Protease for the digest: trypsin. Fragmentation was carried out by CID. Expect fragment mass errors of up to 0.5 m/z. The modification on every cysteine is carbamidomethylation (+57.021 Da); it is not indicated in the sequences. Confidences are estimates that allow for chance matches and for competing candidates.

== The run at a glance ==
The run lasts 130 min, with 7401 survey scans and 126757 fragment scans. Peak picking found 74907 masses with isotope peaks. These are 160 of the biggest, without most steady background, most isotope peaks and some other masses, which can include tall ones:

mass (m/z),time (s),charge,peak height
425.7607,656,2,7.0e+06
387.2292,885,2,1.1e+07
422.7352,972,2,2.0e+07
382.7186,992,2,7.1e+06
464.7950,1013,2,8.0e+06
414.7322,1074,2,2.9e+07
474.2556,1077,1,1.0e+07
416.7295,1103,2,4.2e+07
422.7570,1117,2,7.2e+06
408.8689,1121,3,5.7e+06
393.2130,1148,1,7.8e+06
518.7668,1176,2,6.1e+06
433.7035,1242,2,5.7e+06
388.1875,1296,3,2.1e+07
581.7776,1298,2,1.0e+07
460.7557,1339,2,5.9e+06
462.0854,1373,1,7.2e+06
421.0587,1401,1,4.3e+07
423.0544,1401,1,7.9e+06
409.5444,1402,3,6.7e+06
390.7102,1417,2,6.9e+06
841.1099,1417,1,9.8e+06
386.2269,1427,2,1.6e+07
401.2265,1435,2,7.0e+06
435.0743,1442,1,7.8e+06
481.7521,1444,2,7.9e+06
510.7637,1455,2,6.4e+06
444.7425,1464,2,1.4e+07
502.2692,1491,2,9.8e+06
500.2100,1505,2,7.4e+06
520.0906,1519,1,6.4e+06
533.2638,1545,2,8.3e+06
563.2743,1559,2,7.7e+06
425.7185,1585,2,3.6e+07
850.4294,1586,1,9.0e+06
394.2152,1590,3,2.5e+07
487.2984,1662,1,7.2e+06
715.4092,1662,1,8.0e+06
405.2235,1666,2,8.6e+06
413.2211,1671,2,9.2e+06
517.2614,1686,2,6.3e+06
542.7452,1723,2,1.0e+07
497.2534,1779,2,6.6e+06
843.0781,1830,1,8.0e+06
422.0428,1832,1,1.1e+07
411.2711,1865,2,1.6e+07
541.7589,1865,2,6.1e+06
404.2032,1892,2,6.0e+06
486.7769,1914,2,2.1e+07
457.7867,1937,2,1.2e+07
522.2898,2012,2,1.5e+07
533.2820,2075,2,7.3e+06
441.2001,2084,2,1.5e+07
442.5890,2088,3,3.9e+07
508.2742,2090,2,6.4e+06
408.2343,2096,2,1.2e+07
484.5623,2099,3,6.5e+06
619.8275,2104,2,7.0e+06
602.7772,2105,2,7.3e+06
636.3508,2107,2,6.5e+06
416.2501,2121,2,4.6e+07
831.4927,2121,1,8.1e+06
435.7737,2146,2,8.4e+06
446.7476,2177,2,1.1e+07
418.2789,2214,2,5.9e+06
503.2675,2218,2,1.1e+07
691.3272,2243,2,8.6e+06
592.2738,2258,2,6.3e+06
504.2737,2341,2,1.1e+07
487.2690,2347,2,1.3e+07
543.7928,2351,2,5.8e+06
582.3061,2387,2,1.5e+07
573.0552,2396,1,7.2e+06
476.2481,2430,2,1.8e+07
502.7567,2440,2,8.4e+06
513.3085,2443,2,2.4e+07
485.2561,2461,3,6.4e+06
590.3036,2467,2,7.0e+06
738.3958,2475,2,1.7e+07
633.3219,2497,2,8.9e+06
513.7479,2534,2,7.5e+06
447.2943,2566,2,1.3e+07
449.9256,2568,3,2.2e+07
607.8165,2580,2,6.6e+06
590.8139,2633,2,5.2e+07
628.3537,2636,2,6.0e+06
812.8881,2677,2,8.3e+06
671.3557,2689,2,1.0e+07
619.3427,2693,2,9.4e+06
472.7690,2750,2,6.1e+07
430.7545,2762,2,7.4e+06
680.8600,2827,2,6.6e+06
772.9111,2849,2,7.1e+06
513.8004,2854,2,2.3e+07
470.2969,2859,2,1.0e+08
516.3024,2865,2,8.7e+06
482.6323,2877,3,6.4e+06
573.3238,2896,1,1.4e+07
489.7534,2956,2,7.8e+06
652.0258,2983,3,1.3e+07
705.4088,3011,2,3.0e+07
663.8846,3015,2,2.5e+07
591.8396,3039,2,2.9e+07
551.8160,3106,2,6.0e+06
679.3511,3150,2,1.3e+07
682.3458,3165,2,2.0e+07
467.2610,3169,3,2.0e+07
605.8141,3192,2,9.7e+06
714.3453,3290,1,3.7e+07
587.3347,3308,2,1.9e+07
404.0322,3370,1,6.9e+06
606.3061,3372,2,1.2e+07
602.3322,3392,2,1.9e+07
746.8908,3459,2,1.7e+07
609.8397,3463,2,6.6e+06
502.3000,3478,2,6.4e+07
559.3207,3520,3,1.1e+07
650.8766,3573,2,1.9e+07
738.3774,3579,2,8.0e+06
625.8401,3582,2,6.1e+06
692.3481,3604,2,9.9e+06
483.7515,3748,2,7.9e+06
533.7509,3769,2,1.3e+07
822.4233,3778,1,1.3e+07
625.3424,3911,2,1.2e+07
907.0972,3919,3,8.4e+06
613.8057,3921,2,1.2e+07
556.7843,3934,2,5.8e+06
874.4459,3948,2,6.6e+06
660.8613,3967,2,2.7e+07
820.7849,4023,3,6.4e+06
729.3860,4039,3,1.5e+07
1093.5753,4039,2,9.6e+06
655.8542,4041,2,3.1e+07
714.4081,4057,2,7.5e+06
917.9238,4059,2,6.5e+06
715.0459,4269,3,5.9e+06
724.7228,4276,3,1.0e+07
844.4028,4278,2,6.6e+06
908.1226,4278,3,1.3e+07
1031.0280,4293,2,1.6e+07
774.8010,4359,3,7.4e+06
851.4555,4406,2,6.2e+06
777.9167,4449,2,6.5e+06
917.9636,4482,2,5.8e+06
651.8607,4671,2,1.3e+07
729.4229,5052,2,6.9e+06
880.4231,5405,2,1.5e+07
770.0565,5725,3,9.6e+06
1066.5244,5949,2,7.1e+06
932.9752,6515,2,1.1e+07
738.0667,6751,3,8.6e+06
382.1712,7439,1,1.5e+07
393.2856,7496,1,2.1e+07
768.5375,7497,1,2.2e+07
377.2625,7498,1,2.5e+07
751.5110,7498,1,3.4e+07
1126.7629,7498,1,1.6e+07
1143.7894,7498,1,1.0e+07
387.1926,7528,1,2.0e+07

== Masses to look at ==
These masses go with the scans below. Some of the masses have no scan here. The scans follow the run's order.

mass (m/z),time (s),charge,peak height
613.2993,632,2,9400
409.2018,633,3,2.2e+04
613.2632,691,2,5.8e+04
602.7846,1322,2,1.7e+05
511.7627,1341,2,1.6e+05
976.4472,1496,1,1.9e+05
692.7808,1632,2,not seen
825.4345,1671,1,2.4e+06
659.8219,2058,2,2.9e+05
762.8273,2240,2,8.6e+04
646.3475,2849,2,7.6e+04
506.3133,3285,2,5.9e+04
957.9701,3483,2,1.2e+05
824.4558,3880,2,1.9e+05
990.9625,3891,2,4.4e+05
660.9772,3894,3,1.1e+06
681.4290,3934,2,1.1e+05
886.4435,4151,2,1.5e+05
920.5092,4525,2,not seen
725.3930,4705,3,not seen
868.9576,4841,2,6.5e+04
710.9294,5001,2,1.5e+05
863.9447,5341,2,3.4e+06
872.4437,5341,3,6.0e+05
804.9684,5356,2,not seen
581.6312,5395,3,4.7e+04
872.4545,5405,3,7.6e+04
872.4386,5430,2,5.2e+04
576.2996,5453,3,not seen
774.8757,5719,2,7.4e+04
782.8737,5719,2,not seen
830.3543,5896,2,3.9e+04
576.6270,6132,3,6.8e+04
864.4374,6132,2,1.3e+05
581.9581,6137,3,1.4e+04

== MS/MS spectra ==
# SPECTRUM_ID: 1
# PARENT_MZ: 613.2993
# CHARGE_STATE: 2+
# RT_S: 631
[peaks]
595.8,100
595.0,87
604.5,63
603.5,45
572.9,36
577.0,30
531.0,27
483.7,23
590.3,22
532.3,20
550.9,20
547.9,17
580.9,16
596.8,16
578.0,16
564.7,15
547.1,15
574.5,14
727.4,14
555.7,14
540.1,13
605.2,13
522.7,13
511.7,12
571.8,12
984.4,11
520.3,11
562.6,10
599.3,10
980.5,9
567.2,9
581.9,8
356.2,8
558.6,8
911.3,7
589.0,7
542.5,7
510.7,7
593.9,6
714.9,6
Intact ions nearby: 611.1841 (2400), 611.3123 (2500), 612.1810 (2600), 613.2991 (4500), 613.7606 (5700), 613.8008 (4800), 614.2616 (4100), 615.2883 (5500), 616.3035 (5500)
Top hit: LQEQGAHSEAR
Assignment confidence: 90%
Runners-up: -
Identified fragments: 599.3 (y5), 604.5 (prec-H2O++), 727.4 (y7), 980.5 (b9), 984.4 (y9)

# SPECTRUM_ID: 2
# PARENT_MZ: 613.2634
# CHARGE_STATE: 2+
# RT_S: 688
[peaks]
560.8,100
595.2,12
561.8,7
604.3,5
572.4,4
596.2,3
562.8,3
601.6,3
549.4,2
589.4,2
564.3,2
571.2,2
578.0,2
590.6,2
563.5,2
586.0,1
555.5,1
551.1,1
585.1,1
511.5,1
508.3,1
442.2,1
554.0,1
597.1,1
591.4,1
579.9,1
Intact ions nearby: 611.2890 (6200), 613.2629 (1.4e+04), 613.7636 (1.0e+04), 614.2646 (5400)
Top hit: unidentified

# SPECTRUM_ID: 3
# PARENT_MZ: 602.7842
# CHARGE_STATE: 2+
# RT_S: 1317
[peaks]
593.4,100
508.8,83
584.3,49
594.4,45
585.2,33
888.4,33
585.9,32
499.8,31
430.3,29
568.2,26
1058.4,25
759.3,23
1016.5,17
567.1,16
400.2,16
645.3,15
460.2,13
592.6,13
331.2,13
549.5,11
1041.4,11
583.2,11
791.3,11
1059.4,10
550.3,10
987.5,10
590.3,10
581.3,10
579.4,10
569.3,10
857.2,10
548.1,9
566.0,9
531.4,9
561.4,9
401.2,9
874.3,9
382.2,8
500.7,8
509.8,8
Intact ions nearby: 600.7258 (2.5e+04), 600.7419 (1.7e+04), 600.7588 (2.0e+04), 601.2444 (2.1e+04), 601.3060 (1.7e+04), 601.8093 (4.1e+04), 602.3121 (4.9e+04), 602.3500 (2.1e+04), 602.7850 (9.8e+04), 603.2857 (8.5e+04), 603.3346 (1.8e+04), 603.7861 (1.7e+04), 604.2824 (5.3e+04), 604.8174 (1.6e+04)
Top hit: GMQENNAELAK
Assignment confidence: 99%
Runners-up: -
Identified fragments: 331.2 (y3), 460.2 (y4), 499.8 (y9-H2O++), 508.8 (y9++), 531.4 (y5), 593.4 (prec-H2O++), 645.3 (y6), 759.3 (y7), 857.2 (b8-NH3), 874.3 (b8), 888.4 (y8), 987.5 (b9), 1016.5 (y9), 1041.4 (b10-NH3), 1058.4 (b10), 1059.4 (b10 isotope)

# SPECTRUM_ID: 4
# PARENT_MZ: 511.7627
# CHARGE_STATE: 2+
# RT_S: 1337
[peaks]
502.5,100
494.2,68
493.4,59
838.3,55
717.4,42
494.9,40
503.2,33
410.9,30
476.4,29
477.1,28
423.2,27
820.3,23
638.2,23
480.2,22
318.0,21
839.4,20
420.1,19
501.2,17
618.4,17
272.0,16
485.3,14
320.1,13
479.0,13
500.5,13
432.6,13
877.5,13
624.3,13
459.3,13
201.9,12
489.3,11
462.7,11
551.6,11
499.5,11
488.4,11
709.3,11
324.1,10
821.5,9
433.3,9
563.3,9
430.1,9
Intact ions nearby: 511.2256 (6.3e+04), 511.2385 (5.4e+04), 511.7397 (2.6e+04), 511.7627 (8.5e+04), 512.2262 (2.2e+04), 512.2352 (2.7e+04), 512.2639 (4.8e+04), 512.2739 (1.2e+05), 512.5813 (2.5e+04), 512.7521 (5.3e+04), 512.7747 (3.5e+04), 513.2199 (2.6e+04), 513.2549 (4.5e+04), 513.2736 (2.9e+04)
Top hit: LAEASATTMK
Assignment confidence: 99%
Runners-up: -
Identified fragments: 480.2 (y4), 502.5 (prec-H2O++), 638.2 (y6), 709.3 (y7), 820.3 (y8-H2O), 821.5 (y8-H2O isotope), 838.3 (y8), 839.4 (y8 isotope)

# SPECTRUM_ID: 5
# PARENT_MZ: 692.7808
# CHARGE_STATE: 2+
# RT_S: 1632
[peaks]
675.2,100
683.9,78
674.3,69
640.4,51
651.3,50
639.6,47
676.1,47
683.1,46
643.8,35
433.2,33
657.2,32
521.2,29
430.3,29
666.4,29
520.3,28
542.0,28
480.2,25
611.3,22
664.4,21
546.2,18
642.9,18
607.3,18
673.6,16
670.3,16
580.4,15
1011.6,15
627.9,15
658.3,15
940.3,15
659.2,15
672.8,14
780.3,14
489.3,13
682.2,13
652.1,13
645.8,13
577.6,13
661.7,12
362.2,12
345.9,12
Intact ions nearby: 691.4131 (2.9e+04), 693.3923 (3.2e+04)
Top hit: GNSDACEAFNSGR
Assignment confidence: 99%
Runners-up: -
Identified fragments: 433.2 (y4), 580.4 (y5), 607.3 (y11++), 651.3 (y6), 652.1 (y6 isotope), 664.4 (y12++), 683.9 (prec-H2O++), 780.3 (y7), 940.3 (y8), 1011.6 (y9)

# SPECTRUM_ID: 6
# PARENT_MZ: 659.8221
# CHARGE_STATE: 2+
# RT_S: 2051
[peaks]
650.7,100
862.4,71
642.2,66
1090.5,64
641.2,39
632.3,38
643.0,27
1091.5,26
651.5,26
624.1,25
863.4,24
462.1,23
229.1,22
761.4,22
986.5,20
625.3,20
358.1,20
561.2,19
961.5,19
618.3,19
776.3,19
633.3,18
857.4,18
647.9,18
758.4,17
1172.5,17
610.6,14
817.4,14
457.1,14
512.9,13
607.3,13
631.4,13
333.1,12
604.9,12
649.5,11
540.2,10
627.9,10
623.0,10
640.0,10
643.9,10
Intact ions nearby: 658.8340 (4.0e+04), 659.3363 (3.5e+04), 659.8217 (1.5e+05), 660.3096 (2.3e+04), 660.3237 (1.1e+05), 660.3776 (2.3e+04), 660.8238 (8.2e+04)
Top hit: VEEVTEAVEGEK
Assignment confidence: 99%
Runners-up: -
Identified fragments: 229.1 (b2), 333.1 (y3), 358.1 (b3), 457.1 (b4), 462.1 (y4), 540.2 (b5-H2O), 561.2 (y5), 632.3 (y6), 633.3 (y6 isotope), 650.7 (prec-H2O++), 758.4 (b7), 761.4 (y7), 857.4 (b8), 862.4 (y8), 863.4 (y8 isotope), 961.5 (y9), 986.5 (b9), 1090.5 (y10), 1091.5 (y10 isotope), 1172.5 (b11)

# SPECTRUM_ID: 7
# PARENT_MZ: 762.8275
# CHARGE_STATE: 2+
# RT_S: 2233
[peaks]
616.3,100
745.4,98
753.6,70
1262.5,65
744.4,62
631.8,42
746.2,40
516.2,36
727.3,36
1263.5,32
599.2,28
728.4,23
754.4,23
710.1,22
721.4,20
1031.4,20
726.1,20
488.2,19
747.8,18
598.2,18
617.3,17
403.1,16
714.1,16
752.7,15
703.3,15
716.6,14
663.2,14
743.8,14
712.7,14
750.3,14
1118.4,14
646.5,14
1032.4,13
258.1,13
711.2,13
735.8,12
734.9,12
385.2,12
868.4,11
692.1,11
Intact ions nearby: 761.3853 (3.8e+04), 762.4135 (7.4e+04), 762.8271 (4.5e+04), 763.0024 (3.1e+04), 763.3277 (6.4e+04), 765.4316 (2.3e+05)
Top hit: YVSGSYDSGEGFEK
Assignment confidence: 90%
Runners-up: -
Identified fragments: 258.1 (y2-H2O), 516.2 (y9++), 631.8 (y12++), 753.6 (prec-H2O++), 868.4 (y8), 1031.4 (y9), 1032.4 (y9 isotope), 1118.4 (y10), 1262.5 (y12), 1263.5 (y12 isotope)

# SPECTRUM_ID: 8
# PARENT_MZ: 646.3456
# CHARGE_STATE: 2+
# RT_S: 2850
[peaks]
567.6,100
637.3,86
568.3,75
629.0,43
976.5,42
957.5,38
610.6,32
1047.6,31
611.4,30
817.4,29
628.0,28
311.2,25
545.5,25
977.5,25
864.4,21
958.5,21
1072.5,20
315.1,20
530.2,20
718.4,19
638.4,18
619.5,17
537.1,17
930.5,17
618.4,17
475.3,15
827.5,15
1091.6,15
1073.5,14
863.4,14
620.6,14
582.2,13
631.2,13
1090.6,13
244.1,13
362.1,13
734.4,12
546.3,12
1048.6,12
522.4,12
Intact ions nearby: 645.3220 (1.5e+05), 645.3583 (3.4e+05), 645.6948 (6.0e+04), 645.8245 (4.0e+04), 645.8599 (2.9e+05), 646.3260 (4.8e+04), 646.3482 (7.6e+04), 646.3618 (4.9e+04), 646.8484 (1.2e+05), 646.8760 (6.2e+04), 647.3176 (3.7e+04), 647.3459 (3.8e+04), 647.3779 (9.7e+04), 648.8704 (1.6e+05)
Top hit: TFLIDATPAQSK
Assignment confidence: 55%
Runners-up: -
Identified fragments: 362.1 (y3 or b3), 475.3 (b4), 522.4 (y10++), 530.2 (y5), 631.2 (y6), 637.3 (prec-H2O++), 734.4 (a7), 817.4 (y8), 930.5 (y9 or b9)

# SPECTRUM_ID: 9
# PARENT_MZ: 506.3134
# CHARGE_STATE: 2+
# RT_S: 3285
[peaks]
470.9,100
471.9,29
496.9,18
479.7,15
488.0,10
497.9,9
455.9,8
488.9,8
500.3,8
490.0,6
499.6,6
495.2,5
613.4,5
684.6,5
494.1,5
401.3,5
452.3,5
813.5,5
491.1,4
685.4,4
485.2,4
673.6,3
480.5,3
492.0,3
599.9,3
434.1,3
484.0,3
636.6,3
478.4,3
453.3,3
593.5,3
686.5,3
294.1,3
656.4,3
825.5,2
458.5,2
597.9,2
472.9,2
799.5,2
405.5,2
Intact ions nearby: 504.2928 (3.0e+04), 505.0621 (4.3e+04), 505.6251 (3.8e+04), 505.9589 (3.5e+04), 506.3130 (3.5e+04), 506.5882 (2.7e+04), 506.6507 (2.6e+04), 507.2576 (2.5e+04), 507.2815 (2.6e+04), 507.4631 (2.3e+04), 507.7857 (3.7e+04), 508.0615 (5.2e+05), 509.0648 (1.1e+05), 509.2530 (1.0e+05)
Top hit: TPEALVLLR
Assignment confidence: 98%
Runners-up: -
Identified fragments: 401.3 (y3), 455.9 (y8++), 500.3 (y4), 613.4 (y5), 813.5 (y7)

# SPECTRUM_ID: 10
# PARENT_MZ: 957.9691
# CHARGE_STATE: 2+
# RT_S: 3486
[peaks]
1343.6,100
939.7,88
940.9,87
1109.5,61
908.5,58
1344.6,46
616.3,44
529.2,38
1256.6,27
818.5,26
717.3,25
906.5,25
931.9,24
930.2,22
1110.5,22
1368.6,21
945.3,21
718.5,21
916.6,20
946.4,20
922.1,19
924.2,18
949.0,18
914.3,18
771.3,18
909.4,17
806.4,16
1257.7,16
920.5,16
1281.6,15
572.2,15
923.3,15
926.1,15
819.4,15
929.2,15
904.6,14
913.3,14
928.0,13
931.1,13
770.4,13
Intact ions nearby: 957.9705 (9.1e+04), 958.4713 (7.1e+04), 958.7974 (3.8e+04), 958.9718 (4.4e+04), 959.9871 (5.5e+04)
Top hit: LEDTISFYQTTSPDVAK
Assignment confidence: 99%
Runners-up: -
Identified fragments: 529.2 (y5), 572.2 (b5), 616.3 (y6), 717.3 (y7), 806.4 (b7), 818.5 (y8), 819.4 (y8 isotope), 946.4 (y9), 949.0 (prec-H2O++), 1109.5 (y10), 1110.5 (y10 isotope), 1256.6 (y11), 1257.7 (y11 isotope), 1281.6 (b11-H2O), 1343.6 (y12), 1344.6 (y12 isotope), 1368.6 (b12-H2O)

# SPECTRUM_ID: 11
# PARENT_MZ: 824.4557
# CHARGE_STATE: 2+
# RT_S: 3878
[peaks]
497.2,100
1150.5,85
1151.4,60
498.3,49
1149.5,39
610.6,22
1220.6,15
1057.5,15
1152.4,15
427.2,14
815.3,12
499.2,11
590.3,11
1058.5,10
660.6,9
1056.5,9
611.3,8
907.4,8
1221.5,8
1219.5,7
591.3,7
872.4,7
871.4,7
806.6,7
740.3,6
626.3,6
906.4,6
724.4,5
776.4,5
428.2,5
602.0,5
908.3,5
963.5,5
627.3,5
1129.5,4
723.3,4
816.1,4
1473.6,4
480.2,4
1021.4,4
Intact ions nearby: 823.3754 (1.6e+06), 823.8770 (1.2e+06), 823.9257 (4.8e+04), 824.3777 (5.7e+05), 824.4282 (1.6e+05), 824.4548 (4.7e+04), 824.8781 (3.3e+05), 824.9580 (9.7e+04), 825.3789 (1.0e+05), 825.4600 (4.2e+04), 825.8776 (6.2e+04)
Top hit: VVDVGGGTGFTTLGIVR
Assignment confidence: 90%
Runners-up: -
Identified fragments: 427.2 (y4-NH3), 428.2 (y4-NH3 isotope), 590.3 (y12++), 724.4 (b9-H2O), 815.3 (prec-H2O++), 871.4 (b10-H2O), 872.4 (b10-NH3), 906.4 (y8), 963.5 (y9), 1473.6 (b16)

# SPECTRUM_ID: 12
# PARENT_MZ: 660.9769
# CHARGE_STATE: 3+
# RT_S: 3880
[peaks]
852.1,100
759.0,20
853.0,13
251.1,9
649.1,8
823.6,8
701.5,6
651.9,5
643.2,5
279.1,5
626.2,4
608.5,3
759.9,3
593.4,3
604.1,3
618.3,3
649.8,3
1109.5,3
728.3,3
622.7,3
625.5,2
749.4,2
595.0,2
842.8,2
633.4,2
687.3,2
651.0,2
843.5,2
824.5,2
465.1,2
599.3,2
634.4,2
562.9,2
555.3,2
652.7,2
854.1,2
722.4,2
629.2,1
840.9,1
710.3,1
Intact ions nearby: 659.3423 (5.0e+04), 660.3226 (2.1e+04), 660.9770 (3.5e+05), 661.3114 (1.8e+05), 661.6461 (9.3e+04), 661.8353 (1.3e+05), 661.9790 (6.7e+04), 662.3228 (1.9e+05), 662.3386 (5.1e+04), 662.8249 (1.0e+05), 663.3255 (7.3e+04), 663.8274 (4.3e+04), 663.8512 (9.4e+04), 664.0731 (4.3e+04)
Top hit: DYGEDSEGLHIVQEYVK
Assignment confidence: 99%
Runners-up: -
Identified fragments: 251.1 (a2), 279.1 (b2), 593.4 (y10++), 622.7 (y16+++), 701.5 (y12++), 759.0 (y13++), 823.6 (y14++), 852.1 (y15++)

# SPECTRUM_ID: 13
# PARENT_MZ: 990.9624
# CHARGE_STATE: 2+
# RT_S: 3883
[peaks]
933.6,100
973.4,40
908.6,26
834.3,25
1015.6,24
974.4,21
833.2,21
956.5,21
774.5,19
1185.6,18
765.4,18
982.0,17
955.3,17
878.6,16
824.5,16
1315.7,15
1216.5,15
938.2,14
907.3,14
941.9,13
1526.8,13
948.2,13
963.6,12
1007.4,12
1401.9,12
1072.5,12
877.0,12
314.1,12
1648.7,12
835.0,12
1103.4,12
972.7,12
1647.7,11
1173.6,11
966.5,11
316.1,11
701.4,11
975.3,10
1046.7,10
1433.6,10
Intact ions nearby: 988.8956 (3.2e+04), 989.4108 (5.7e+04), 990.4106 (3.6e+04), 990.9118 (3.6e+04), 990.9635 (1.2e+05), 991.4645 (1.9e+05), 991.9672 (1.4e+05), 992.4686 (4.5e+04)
Top hit: DYGEDSEGLHIVQEYVK
Assignment confidence: 90%
Runners-up: -
Identified fragments: 701.4 (y12++), 765.4 (y6), 878.6 (y7), 933.6 (y16++), 948.2 (b9-H2O), 966.5 (b9), 982.0 (prec-H2O++), 1015.6 (y8), 1103.4 (b10), 1185.6 (y10), 1216.5 (b11), 1315.7 (b12), 1401.9 (y12)

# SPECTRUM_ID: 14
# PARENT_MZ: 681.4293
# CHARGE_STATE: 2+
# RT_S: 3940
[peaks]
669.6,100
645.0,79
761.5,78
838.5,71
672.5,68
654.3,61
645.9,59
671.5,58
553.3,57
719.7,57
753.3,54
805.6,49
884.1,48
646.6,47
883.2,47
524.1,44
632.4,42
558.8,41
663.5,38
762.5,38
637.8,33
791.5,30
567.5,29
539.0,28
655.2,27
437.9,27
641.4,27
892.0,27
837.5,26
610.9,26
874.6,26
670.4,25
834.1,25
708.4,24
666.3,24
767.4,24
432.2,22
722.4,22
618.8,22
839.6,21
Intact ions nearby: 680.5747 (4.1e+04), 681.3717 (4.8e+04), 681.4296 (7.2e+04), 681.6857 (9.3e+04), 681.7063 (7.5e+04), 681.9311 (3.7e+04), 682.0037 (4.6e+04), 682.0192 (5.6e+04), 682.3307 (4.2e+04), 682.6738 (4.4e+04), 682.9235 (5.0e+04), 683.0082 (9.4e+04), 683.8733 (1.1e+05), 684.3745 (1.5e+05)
Top hit: VPITIALTPPIAR
Assignment confidence: 90%
Runners-up: -
Identified fragments: 553.3 (y5), 654.3 (y6), 655.2 (y6 isotope), 672.5 (prec-H2O++), 708.4 (b7), 767.4 (y7), 791.5 (b8-H2O), 838.5 (y8), 839.6 (y8 isotope)

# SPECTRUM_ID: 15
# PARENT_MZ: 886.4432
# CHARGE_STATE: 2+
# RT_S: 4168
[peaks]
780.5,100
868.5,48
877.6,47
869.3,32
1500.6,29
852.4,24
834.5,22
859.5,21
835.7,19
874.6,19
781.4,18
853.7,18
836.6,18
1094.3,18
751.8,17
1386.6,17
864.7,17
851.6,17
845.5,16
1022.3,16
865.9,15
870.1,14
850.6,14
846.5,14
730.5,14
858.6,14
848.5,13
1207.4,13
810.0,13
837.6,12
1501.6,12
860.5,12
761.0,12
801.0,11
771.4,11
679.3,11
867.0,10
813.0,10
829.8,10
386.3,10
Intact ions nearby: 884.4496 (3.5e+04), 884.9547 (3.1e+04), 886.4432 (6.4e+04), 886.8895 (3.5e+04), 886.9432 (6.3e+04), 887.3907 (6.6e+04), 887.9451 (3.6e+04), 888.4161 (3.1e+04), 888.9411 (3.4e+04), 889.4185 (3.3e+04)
Top hit: VLPALANAMDDFQNPR
Assignment confidence: 90%
Runners-up: -
Identified fragments: 386.3 (y3), 679.3 (b7), 780.5 (y14++), 877.6 (prec-H2O++), 1022.3 (y8), 1094.3 (b11-NH3), 1207.4 (y10), 1386.6 (b13), 1500.6 (b14), 1501.6 (b14 isotope)

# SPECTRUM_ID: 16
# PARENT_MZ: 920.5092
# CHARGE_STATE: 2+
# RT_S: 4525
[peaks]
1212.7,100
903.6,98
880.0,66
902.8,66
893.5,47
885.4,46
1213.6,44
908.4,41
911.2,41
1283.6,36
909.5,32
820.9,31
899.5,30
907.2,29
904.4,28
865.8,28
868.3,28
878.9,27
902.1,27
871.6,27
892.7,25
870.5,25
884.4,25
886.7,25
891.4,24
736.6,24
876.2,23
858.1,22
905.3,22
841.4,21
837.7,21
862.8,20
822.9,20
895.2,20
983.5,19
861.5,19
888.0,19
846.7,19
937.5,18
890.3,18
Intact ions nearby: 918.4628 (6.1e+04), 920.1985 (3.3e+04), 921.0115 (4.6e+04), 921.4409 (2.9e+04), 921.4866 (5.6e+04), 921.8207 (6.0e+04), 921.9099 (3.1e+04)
Top hit: WQEIAPVLPQNLYLR
Assignment confidence: 45%
Runners-up: -
Identified fragments: 903.6 (y7), 911.2 (prec-H2O++), 937.5 (b8), 1212.7 (y10), 1213.6 (y10 isotope), 1283.6 (y11)

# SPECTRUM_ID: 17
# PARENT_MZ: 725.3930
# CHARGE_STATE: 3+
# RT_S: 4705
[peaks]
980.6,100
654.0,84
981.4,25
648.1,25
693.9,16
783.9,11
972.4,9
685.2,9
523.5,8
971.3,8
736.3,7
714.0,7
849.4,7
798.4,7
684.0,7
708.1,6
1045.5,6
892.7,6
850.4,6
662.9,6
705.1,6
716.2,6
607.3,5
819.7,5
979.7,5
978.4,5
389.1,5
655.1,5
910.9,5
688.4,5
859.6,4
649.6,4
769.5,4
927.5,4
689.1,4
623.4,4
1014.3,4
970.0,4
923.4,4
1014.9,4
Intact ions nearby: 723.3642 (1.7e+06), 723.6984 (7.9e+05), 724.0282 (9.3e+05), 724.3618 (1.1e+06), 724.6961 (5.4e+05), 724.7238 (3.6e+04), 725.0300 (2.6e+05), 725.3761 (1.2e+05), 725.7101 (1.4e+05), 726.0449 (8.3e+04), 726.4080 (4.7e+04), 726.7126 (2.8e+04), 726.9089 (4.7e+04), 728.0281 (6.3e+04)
Top hit: TVEQKVLESNPVLEAFGNAK via the M+1 peak
Assignment confidence: 35%
Runners-up: TVEKQVLQ(+0.98)SNPVLEAFGNAK via the M+1 peak 20%; TVEKQVLQSN(+0.98)PVLEAFGNAK via the M+1 peak 20%; TVEKQVLQSNPVLEAFGNAK via the M+2 peak 5%
Identified fragments (first sequence): 389.1 (y4), 523.5 (y10++), 607.3 (y6), 654.0 (b12-H2O++), 662.9 (b12++), 685.2 (b6), 688.4 (y13++), 736.3 (y7), 783.9 (b14++), 798.4 (b7), 849.4 (y8), 927.5 (b8), 1045.5 (y10)

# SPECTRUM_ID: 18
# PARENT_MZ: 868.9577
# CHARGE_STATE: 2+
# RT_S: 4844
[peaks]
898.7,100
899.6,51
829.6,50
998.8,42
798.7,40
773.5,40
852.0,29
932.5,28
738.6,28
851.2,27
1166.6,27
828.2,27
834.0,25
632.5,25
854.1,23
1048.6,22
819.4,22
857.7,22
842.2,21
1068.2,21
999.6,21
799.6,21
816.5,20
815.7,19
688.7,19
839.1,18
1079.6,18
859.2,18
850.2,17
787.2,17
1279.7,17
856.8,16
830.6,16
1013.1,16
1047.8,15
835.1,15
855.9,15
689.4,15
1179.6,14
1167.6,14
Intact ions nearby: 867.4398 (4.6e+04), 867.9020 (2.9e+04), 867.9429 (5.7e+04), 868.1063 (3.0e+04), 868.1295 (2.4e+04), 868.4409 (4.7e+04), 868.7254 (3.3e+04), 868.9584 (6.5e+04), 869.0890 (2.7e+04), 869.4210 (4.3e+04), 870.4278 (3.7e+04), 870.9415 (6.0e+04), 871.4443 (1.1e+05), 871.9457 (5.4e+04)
Top hit: NDEVISFPLYVEALK
Assignment confidence: 80%
Runners-up: -
Identified fragments: 932.5 (y8), 1079.6 (y9), 1166.6 (y10), 1167.6 (y10 isotope), 1279.7 (y11)

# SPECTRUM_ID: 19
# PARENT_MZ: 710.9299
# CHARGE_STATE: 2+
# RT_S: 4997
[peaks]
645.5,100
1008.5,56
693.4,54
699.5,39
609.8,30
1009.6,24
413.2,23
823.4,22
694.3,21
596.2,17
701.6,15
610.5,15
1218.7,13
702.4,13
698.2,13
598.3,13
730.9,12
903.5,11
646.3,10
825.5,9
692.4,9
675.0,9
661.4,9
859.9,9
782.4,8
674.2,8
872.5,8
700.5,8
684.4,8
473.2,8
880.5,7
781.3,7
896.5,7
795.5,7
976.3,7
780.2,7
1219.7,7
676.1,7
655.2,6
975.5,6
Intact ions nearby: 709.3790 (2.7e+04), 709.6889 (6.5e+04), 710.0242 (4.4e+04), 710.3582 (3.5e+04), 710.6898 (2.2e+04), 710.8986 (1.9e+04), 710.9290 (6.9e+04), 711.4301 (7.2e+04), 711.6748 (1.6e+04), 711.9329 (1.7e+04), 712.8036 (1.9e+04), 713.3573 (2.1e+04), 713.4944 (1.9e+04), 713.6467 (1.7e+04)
Top hit: VAILGAAGGIGQPLAL
Assignment confidence: 90%
Runners-up: -
Identified fragments: 413.2 (y4), 598.3 (y6), 692.4 (b9-H2O), 693.4 (y7-H2O), 694.3 (y7-H2O isotope), 795.5 (a10), 823.4 (b10), 825.5 (y9), 880.5 (b11), 896.5 (y10), 1008.5 (b12), 1009.6 (b12 isotope), 1218.7 (b14), 1219.7 (b14 isotope)

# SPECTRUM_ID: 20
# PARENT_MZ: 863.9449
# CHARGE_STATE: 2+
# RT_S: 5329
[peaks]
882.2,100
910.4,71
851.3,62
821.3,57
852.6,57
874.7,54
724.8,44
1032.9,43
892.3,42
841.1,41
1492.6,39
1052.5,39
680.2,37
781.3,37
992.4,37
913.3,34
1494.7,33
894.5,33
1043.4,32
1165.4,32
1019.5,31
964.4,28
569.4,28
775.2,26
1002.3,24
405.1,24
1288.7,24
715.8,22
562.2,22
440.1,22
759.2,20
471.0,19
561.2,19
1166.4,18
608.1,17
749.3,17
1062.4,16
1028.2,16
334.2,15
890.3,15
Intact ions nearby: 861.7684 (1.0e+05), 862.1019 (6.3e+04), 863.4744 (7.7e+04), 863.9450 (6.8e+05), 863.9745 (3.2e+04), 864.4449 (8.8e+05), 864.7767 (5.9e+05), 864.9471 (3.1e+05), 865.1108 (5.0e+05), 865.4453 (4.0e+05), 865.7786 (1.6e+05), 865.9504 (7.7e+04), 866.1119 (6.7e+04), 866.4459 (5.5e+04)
Top hit: NFAIDFLMGGVSAAVSK
Assignment confidence: 60%
Runners-up: NFALDFLMGGVSAAVSK 30%
The I/L forms fit the peaks equally well.
Identified fragments (first sequence): 561.2 (b5), 562.2 (y6), 680.2 (a6), 775.2 (y9), 821.3 (b7), 1002.3 (y11-NH3), 1019.5 (y11), 1165.4 (b11)

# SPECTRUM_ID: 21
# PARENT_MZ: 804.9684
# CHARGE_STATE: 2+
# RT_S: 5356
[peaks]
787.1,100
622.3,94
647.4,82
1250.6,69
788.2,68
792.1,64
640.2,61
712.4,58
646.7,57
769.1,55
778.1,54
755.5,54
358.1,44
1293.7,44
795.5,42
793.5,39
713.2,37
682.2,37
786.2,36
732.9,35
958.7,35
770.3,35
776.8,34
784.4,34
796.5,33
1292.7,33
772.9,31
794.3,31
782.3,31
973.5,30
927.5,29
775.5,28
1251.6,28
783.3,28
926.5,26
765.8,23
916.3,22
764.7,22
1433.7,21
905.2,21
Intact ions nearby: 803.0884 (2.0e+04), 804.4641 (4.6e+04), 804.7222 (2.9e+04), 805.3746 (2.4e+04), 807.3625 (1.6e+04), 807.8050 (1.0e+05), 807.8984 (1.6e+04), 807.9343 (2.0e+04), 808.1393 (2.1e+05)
Top hit: no peptide assigned

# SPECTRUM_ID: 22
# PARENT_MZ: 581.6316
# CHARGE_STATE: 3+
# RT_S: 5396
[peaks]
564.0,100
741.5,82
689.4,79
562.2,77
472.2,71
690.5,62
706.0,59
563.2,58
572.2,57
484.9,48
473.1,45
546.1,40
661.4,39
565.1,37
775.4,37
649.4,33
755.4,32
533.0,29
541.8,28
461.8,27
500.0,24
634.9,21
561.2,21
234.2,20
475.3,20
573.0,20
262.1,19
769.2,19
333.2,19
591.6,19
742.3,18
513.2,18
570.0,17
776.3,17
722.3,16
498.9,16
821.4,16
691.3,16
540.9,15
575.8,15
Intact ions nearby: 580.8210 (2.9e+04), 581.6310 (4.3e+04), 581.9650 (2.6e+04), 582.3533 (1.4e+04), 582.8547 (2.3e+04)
Top hit: NFAIDFLM(+15.99)GGVSAAVSK
Assignment confidence: 65%
Runners-up: NFALDFLM(+15.99)GGVSAAVSK 30%
The I/L forms fit the peaks equally well.
Identified fragments (first sequence): 234.2 (y2), 262.1 (b2), 333.2 (b3 or y3), 461.8 (y10++), 475.3 (y5), 484.9 (b8++), 513.2 (b9++), 541.8 (b10++), 561.2 (b5), 562.2 (y6), 575.8 (prec-H2O+++), 591.6 (b11++ or y12++), 634.9 (b12++), 649.4 (y13++), 661.4 (y7), 706.0 (y14++ or b14++), 741.5 (y15++), 755.4 (b15++), 775.4 (y9), 776.3 (y9 isotope), 821.4 (b7)

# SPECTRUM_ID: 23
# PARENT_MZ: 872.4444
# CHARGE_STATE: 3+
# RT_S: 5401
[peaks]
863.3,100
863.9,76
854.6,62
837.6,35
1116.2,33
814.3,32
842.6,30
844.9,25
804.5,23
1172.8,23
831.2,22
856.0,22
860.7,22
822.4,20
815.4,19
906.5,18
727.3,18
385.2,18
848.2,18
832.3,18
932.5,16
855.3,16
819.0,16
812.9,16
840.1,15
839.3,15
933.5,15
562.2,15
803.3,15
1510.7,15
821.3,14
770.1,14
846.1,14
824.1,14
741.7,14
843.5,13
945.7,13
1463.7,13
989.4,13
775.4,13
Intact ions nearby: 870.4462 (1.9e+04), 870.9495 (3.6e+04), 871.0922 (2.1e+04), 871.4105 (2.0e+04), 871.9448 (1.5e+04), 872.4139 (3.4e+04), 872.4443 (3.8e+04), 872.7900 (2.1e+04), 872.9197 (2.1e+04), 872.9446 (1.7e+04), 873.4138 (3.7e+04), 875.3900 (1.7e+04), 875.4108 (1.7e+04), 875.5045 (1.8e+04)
Top hit: YIWIDLGAGPVDYGPALSGEGVLPR
Assignment confidence: 85%
Runners-up: -
Identified fragments: 385.2 (y3), 727.3 (y7), 804.5 (b6), 814.3 (y8 or y16++), 842.6 (y17++), 844.9 (b16++), 906.5 (y19++), 932.5 (b8), 989.4 (b9), 1116.2 (b22++), 1172.8 (b23++), 1463.7 (b13)

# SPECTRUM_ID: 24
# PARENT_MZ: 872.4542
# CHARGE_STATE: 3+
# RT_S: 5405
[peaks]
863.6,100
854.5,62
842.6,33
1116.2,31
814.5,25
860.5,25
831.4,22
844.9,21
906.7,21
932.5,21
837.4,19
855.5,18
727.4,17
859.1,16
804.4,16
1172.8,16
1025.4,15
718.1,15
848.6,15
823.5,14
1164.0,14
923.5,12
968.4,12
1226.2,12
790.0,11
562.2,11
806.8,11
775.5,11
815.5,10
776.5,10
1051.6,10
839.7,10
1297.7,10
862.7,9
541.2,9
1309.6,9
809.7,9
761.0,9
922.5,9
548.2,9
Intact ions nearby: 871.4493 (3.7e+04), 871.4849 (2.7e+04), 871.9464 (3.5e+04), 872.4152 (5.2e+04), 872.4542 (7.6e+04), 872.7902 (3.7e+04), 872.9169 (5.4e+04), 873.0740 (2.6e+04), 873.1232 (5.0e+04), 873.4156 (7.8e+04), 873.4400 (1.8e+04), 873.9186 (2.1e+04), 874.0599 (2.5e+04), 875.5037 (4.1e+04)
The same precursor as scan 23 and at about the same time. Shared peaks include that scan's b6, b8, b16++, b22++, b23++, y7, y17++ and y19++.
Top hit: YIWIDLGAGPVDYGPALSGEGVLPR
Assignment confidence: 90%
Runners-up: -
Identified fragments: 541.2 (y5), 727.4 (y7), 761.0 (b14++), 804.4 (b6), 809.7 (b15++), 814.5 (y8), 815.5 (y8 isotope), 842.6 (y17++), 844.9 (b16++), 906.7 (y19++), 932.5 (b8), 1116.2 (b22++), 1172.8 (b23++)

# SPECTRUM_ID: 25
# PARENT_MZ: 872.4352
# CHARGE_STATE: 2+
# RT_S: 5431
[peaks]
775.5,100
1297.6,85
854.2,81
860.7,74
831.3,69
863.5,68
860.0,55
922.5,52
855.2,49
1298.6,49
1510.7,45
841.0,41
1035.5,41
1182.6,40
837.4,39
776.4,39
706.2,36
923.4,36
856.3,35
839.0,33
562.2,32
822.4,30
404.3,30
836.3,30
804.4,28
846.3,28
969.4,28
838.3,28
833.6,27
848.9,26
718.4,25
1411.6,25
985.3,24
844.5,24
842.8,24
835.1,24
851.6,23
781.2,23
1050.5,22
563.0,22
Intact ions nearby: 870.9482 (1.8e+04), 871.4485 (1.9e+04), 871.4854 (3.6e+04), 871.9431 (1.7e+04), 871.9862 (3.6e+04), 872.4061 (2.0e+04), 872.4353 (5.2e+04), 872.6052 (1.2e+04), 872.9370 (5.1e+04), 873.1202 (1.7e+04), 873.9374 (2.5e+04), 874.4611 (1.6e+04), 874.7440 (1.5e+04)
Top hit: N(+0.98)FAIDFLM(+15.99)GGVSAAVSK
Assignment confidence: 45%
Runners-up: N(+0.98)FALDFLM(+15.99)GGVSAAVSK 45%
The I/L forms fit the peaks equally well.
Identified fragments (first sequence): 404.3 (y4), 562.2 (b5 or y6), 718.4 (y8), 775.5 (y9), 776.4 (y9 isotope), 804.4 (b7-H2O), 822.4 (b7), 863.5 (prec-H2O++), 922.5 (y10), 923.4 (y10 isotope), 969.4 (b8), 1035.5 (y11), 1182.6 (y12), 1297.6 (y13), 1298.6 (y13 isotope), 1411.6 (b14), 1510.7 (b15)

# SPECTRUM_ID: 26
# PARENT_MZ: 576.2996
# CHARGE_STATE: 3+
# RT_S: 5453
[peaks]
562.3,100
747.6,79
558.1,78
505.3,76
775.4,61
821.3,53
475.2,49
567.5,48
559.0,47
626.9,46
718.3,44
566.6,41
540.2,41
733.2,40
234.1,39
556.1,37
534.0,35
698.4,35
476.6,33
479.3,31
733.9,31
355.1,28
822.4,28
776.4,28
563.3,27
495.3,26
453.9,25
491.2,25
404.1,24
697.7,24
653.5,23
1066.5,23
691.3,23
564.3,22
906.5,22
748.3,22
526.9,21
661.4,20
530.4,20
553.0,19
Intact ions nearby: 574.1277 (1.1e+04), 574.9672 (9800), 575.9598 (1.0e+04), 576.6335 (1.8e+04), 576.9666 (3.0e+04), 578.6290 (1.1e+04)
Top hit: NFAIDFLMGGVSAAVSK
Assignment confidence: 65%
Runners-up: NFALDFLMGGVSAAVSK 30%
The I/L forms fit the peaks equally well.
Identified fragments (first sequence): 234.1 (y2), 404.1 (y4), 453.9 (y10++), 475.2 (y5), 476.6 (b8++), 505.3 (b9++), 534.0 (b10++), 562.3 (y6), 563.3 (y6 isotope), 626.9 (b12++), 653.5 (b13-H2O++), 661.4 (y7), 691.3 (b6-NH3), 697.7 (b14++ or y14++), 718.3 (y8), 733.2 (y15++), 747.6 (b15++), 775.4 (y9), 776.4 (y9 isotope), 821.3 (b7), 822.4 (b7 isotope), 906.5 (y10), 1066.5 (b10)

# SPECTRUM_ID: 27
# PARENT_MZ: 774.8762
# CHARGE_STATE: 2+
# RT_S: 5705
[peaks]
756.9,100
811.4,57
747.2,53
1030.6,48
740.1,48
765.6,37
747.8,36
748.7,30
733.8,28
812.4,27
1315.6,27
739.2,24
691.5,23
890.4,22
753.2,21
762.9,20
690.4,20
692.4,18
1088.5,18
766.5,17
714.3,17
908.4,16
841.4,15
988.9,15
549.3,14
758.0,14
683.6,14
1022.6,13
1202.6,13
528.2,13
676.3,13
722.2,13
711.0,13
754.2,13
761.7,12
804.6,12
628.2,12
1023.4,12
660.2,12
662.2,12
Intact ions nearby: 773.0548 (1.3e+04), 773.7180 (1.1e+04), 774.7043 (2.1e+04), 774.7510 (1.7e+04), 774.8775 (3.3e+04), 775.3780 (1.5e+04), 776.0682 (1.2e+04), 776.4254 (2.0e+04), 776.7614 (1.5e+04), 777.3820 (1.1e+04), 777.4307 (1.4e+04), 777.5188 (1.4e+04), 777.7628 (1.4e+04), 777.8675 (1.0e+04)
Top hit: (+42.01)-ADALDMSLDDLISK
Assignment confidence: 90%
Runners-up: -
Identified fragments: 528.2 (b5), 690.4 (y6), 765.6 (prec-H2O++), 841.4 (b8-H2O), 890.4 (y8), 1202.6 (b11), 1315.6 (b12)

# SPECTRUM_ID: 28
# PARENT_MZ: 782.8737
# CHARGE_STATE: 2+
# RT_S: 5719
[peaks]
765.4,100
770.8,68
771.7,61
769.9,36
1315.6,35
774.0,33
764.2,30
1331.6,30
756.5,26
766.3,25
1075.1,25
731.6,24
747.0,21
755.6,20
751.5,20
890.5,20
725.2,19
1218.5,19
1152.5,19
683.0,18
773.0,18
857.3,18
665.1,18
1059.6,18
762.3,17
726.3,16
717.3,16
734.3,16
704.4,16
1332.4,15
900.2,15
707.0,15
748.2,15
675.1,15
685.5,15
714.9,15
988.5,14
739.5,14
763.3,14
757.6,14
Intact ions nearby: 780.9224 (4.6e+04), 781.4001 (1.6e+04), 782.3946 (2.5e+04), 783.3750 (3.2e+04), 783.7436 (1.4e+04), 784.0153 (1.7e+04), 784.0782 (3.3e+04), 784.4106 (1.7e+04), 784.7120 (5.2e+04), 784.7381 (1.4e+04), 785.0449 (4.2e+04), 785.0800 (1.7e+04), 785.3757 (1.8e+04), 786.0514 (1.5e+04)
Against scan 27, the neutral mass is about 15.99 Da heavier. Shared peaks include scan 27's y8. Shifted by that mass: scan 27's b11 to 1218.5, b12 to 1331.6.
Top hit: (+42.01)-ADALDM(+15.99)SLDDLISK
Assignment confidence: 90%
Runners-up: -
Identified fragments: 734.3 (a7), 762.3 (b7), 774.0 (prec-H2O++), 857.3 (b8-H2O), 890.5 (y8), 1152.5 (y10), 1218.5 (b11), 1331.6 (b12), 1332.4 (b12 isotope)

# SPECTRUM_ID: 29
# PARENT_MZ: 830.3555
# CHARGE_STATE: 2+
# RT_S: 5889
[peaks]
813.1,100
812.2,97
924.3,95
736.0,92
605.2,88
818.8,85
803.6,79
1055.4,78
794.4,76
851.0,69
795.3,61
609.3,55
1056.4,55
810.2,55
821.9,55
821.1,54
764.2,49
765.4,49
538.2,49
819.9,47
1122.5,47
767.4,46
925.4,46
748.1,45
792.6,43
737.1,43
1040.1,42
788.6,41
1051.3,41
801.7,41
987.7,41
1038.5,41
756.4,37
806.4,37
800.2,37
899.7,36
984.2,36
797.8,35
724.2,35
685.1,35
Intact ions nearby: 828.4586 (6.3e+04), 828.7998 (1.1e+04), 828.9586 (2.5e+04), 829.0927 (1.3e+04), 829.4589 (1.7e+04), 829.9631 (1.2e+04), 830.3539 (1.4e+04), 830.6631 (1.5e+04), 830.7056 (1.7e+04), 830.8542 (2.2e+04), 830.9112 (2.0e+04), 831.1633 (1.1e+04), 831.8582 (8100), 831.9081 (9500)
Top hit: (-17.03)-QMTNFMSDIADEFK
Assignment confidence: 90%
Runners-up: -
Identified fragments: 538.2 (y4), 605.2 (b5), 609.3 (y5), 821.1 (prec-H2O++), 924.3 (y8), 925.4 (y8 isotope), 1051.3 (b9), 1055.4 (y9), 1056.4 (y9 isotope), 1122.5 (b10)

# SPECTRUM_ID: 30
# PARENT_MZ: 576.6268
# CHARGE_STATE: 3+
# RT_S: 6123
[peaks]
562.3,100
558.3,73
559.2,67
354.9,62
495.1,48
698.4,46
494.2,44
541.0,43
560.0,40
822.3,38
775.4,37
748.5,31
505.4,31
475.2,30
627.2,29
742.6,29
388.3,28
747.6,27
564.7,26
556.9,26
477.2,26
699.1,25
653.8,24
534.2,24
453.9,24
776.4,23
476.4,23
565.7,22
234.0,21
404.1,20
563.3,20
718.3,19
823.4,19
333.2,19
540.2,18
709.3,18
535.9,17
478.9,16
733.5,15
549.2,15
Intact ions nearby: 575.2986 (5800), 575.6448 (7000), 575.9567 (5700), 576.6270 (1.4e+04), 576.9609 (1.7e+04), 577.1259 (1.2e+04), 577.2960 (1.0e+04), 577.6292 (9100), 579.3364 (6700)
Top hit: N(+0.98)FAIDFLMGGVSAAVSK
Assignment confidence: 50%
Runners-up: N(+0.98)FALDFLMGGVSAAVSK 50%
The I/L forms fit the peaks equally well.
Identified fragments (first sequence): 234.0 (y2), 333.2 (y3), 388.3 (y9++), 404.1 (y4), 453.9 (y10++), 475.2 (y5), 477.2 (b8++), 534.2 (b10++ or a5), 562.3 (y6), 563.3 (y6 isotope), 627.2 (b12++), 653.8 (b13-H2O++), 709.3 (b6), 718.3 (y8), 733.5 (y15++), 775.4 (y9), 776.4 (y9 isotope), 822.3 (b7), 823.4 (b7 isotope)

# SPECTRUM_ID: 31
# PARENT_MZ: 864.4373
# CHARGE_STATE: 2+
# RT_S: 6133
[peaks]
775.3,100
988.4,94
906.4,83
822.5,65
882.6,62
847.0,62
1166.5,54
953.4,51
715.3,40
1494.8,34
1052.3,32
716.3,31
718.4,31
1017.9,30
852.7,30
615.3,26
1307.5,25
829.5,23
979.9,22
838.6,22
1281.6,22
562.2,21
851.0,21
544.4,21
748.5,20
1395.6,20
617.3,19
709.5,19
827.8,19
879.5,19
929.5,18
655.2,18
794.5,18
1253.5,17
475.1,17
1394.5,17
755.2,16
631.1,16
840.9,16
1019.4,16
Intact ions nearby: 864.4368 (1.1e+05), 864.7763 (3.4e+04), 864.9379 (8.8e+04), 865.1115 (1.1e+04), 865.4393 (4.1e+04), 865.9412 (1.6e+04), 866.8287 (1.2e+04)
Top hit: N(+0.98)FAIDFLMGGVSAAVSK
Assignment confidence: 50%
Runners-up: N(+0.98)FALDFLMGGVSAAVSK 50%
The I/L forms fit the peaks equally well.
Identified fragments (first sequence): 475.1 (y5), 562.2 (b5 or y6), 718.4 (y8), 775.3 (y9), 822.5 (b7), 906.4 (y10), 953.4 (b8), 1019.4 (y11), 1166.5 (b11 or y12), 1253.5 (b12), 1281.6 (y13), 1307.5 (b13-NH3), 1395.6 (b14), 1494.8 (b15)

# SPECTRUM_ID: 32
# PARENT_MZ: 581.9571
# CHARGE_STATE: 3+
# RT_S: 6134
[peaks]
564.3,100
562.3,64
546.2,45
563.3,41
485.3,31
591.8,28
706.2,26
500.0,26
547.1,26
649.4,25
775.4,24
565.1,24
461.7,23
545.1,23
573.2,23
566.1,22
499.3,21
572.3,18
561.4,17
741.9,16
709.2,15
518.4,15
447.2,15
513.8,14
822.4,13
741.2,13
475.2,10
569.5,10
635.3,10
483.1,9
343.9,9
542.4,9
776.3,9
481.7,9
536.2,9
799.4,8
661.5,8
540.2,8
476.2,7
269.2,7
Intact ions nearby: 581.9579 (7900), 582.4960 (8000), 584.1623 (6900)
Top hit: N(+0.98)FAIDFLM(+15.99)GGVSAAVSK
Assignment confidence: 45%
Runners-up: N(+0.98)FALDFLM(+15.99)GGVSAAVSK 45%
The I/L forms fit the peaks equally well.
Identified fragments (first sequence): 447.2 (b4), 461.7 (y10++), 475.2 (y5), 485.3 (b8++), 513.8 (b9++), 518.4 (y11++), 542.4 (b10++), 562.3 (y6), 591.8 (y12++ or b11++), 635.3 (b12++), 649.4 (y13++), 661.5 (y7), 706.2 (b14++ or y14++), 709.2 (b6), 775.4 (y9), 776.3 (y9 isotope), 799.4 (b16++), 822.4 (b7)

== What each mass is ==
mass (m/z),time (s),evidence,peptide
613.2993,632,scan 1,LQEQGAHSEAR
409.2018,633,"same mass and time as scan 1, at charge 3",LQEQGAHSEAR
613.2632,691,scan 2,unknown
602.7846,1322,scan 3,GMQENNAELAK
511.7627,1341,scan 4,LAEASATTMK
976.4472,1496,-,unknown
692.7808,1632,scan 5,GNSDACEAFNSGR
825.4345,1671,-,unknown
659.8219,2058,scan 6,VEEVTEAVEGEK
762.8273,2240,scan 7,YVSGSYDSGEGFEK
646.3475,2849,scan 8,TFLIDATPAQSK (uncertain)
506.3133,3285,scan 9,TPEALVLLR
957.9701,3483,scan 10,LEDTISFYQTTSPDVAK
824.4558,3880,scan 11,VVDVGGGTGFTTLGIVR
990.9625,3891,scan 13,DYGEDSEGLHIVQEYVK
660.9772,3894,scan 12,DYGEDSEGLHIVQEYVK
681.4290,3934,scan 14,VPITIALTPPIAR
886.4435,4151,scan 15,VLPALANAMDDFQNPR
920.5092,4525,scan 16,WQEIAPVLPQNLYLR (only a guess)
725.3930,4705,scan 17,TVEQKVLESNPVLEAFGNAK via the M+1 peak (only a guess)
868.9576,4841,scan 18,NDEVISFPLYVEALK (uncertain)
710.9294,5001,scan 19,VAILGAAGGIGQPLAL
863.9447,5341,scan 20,NFAIDFLMGGVSAAVSK (I or L uncertain)
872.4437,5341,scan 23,YIWIDLGAGPVDYGPALSGEGVLPR
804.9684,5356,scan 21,unknown
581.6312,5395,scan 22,NFAIDFLM(+15.99)GGVSAAVSK (I or L uncertain)
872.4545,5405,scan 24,YIWIDLGAGPVDYGPALSGEGVLPR
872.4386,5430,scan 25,N(+0.98)FAIDFLM(+15.99)GGVSAAVSK (I or L uncertain)
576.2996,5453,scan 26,NFAIDFLMGGVSAAVSK (I or L uncertain)
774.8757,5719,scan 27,(+42.01)-ADALDMSLDDLISK
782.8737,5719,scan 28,(+42.01)-ADALDM(+15.99)SLDDLISK
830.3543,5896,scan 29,(-17.03)-QMTNFMSDIADEFK
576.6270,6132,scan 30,N(+0.98)FAIDFLMGGVSAAVSK (I or L uncertain)
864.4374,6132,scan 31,N(+0.98)FAIDFLMGGVSAAVSK (I or L uncertain)
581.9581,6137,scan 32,N(+0.98)FAIDFLM(+15.99)GGVSAAVSK (I or L uncertain)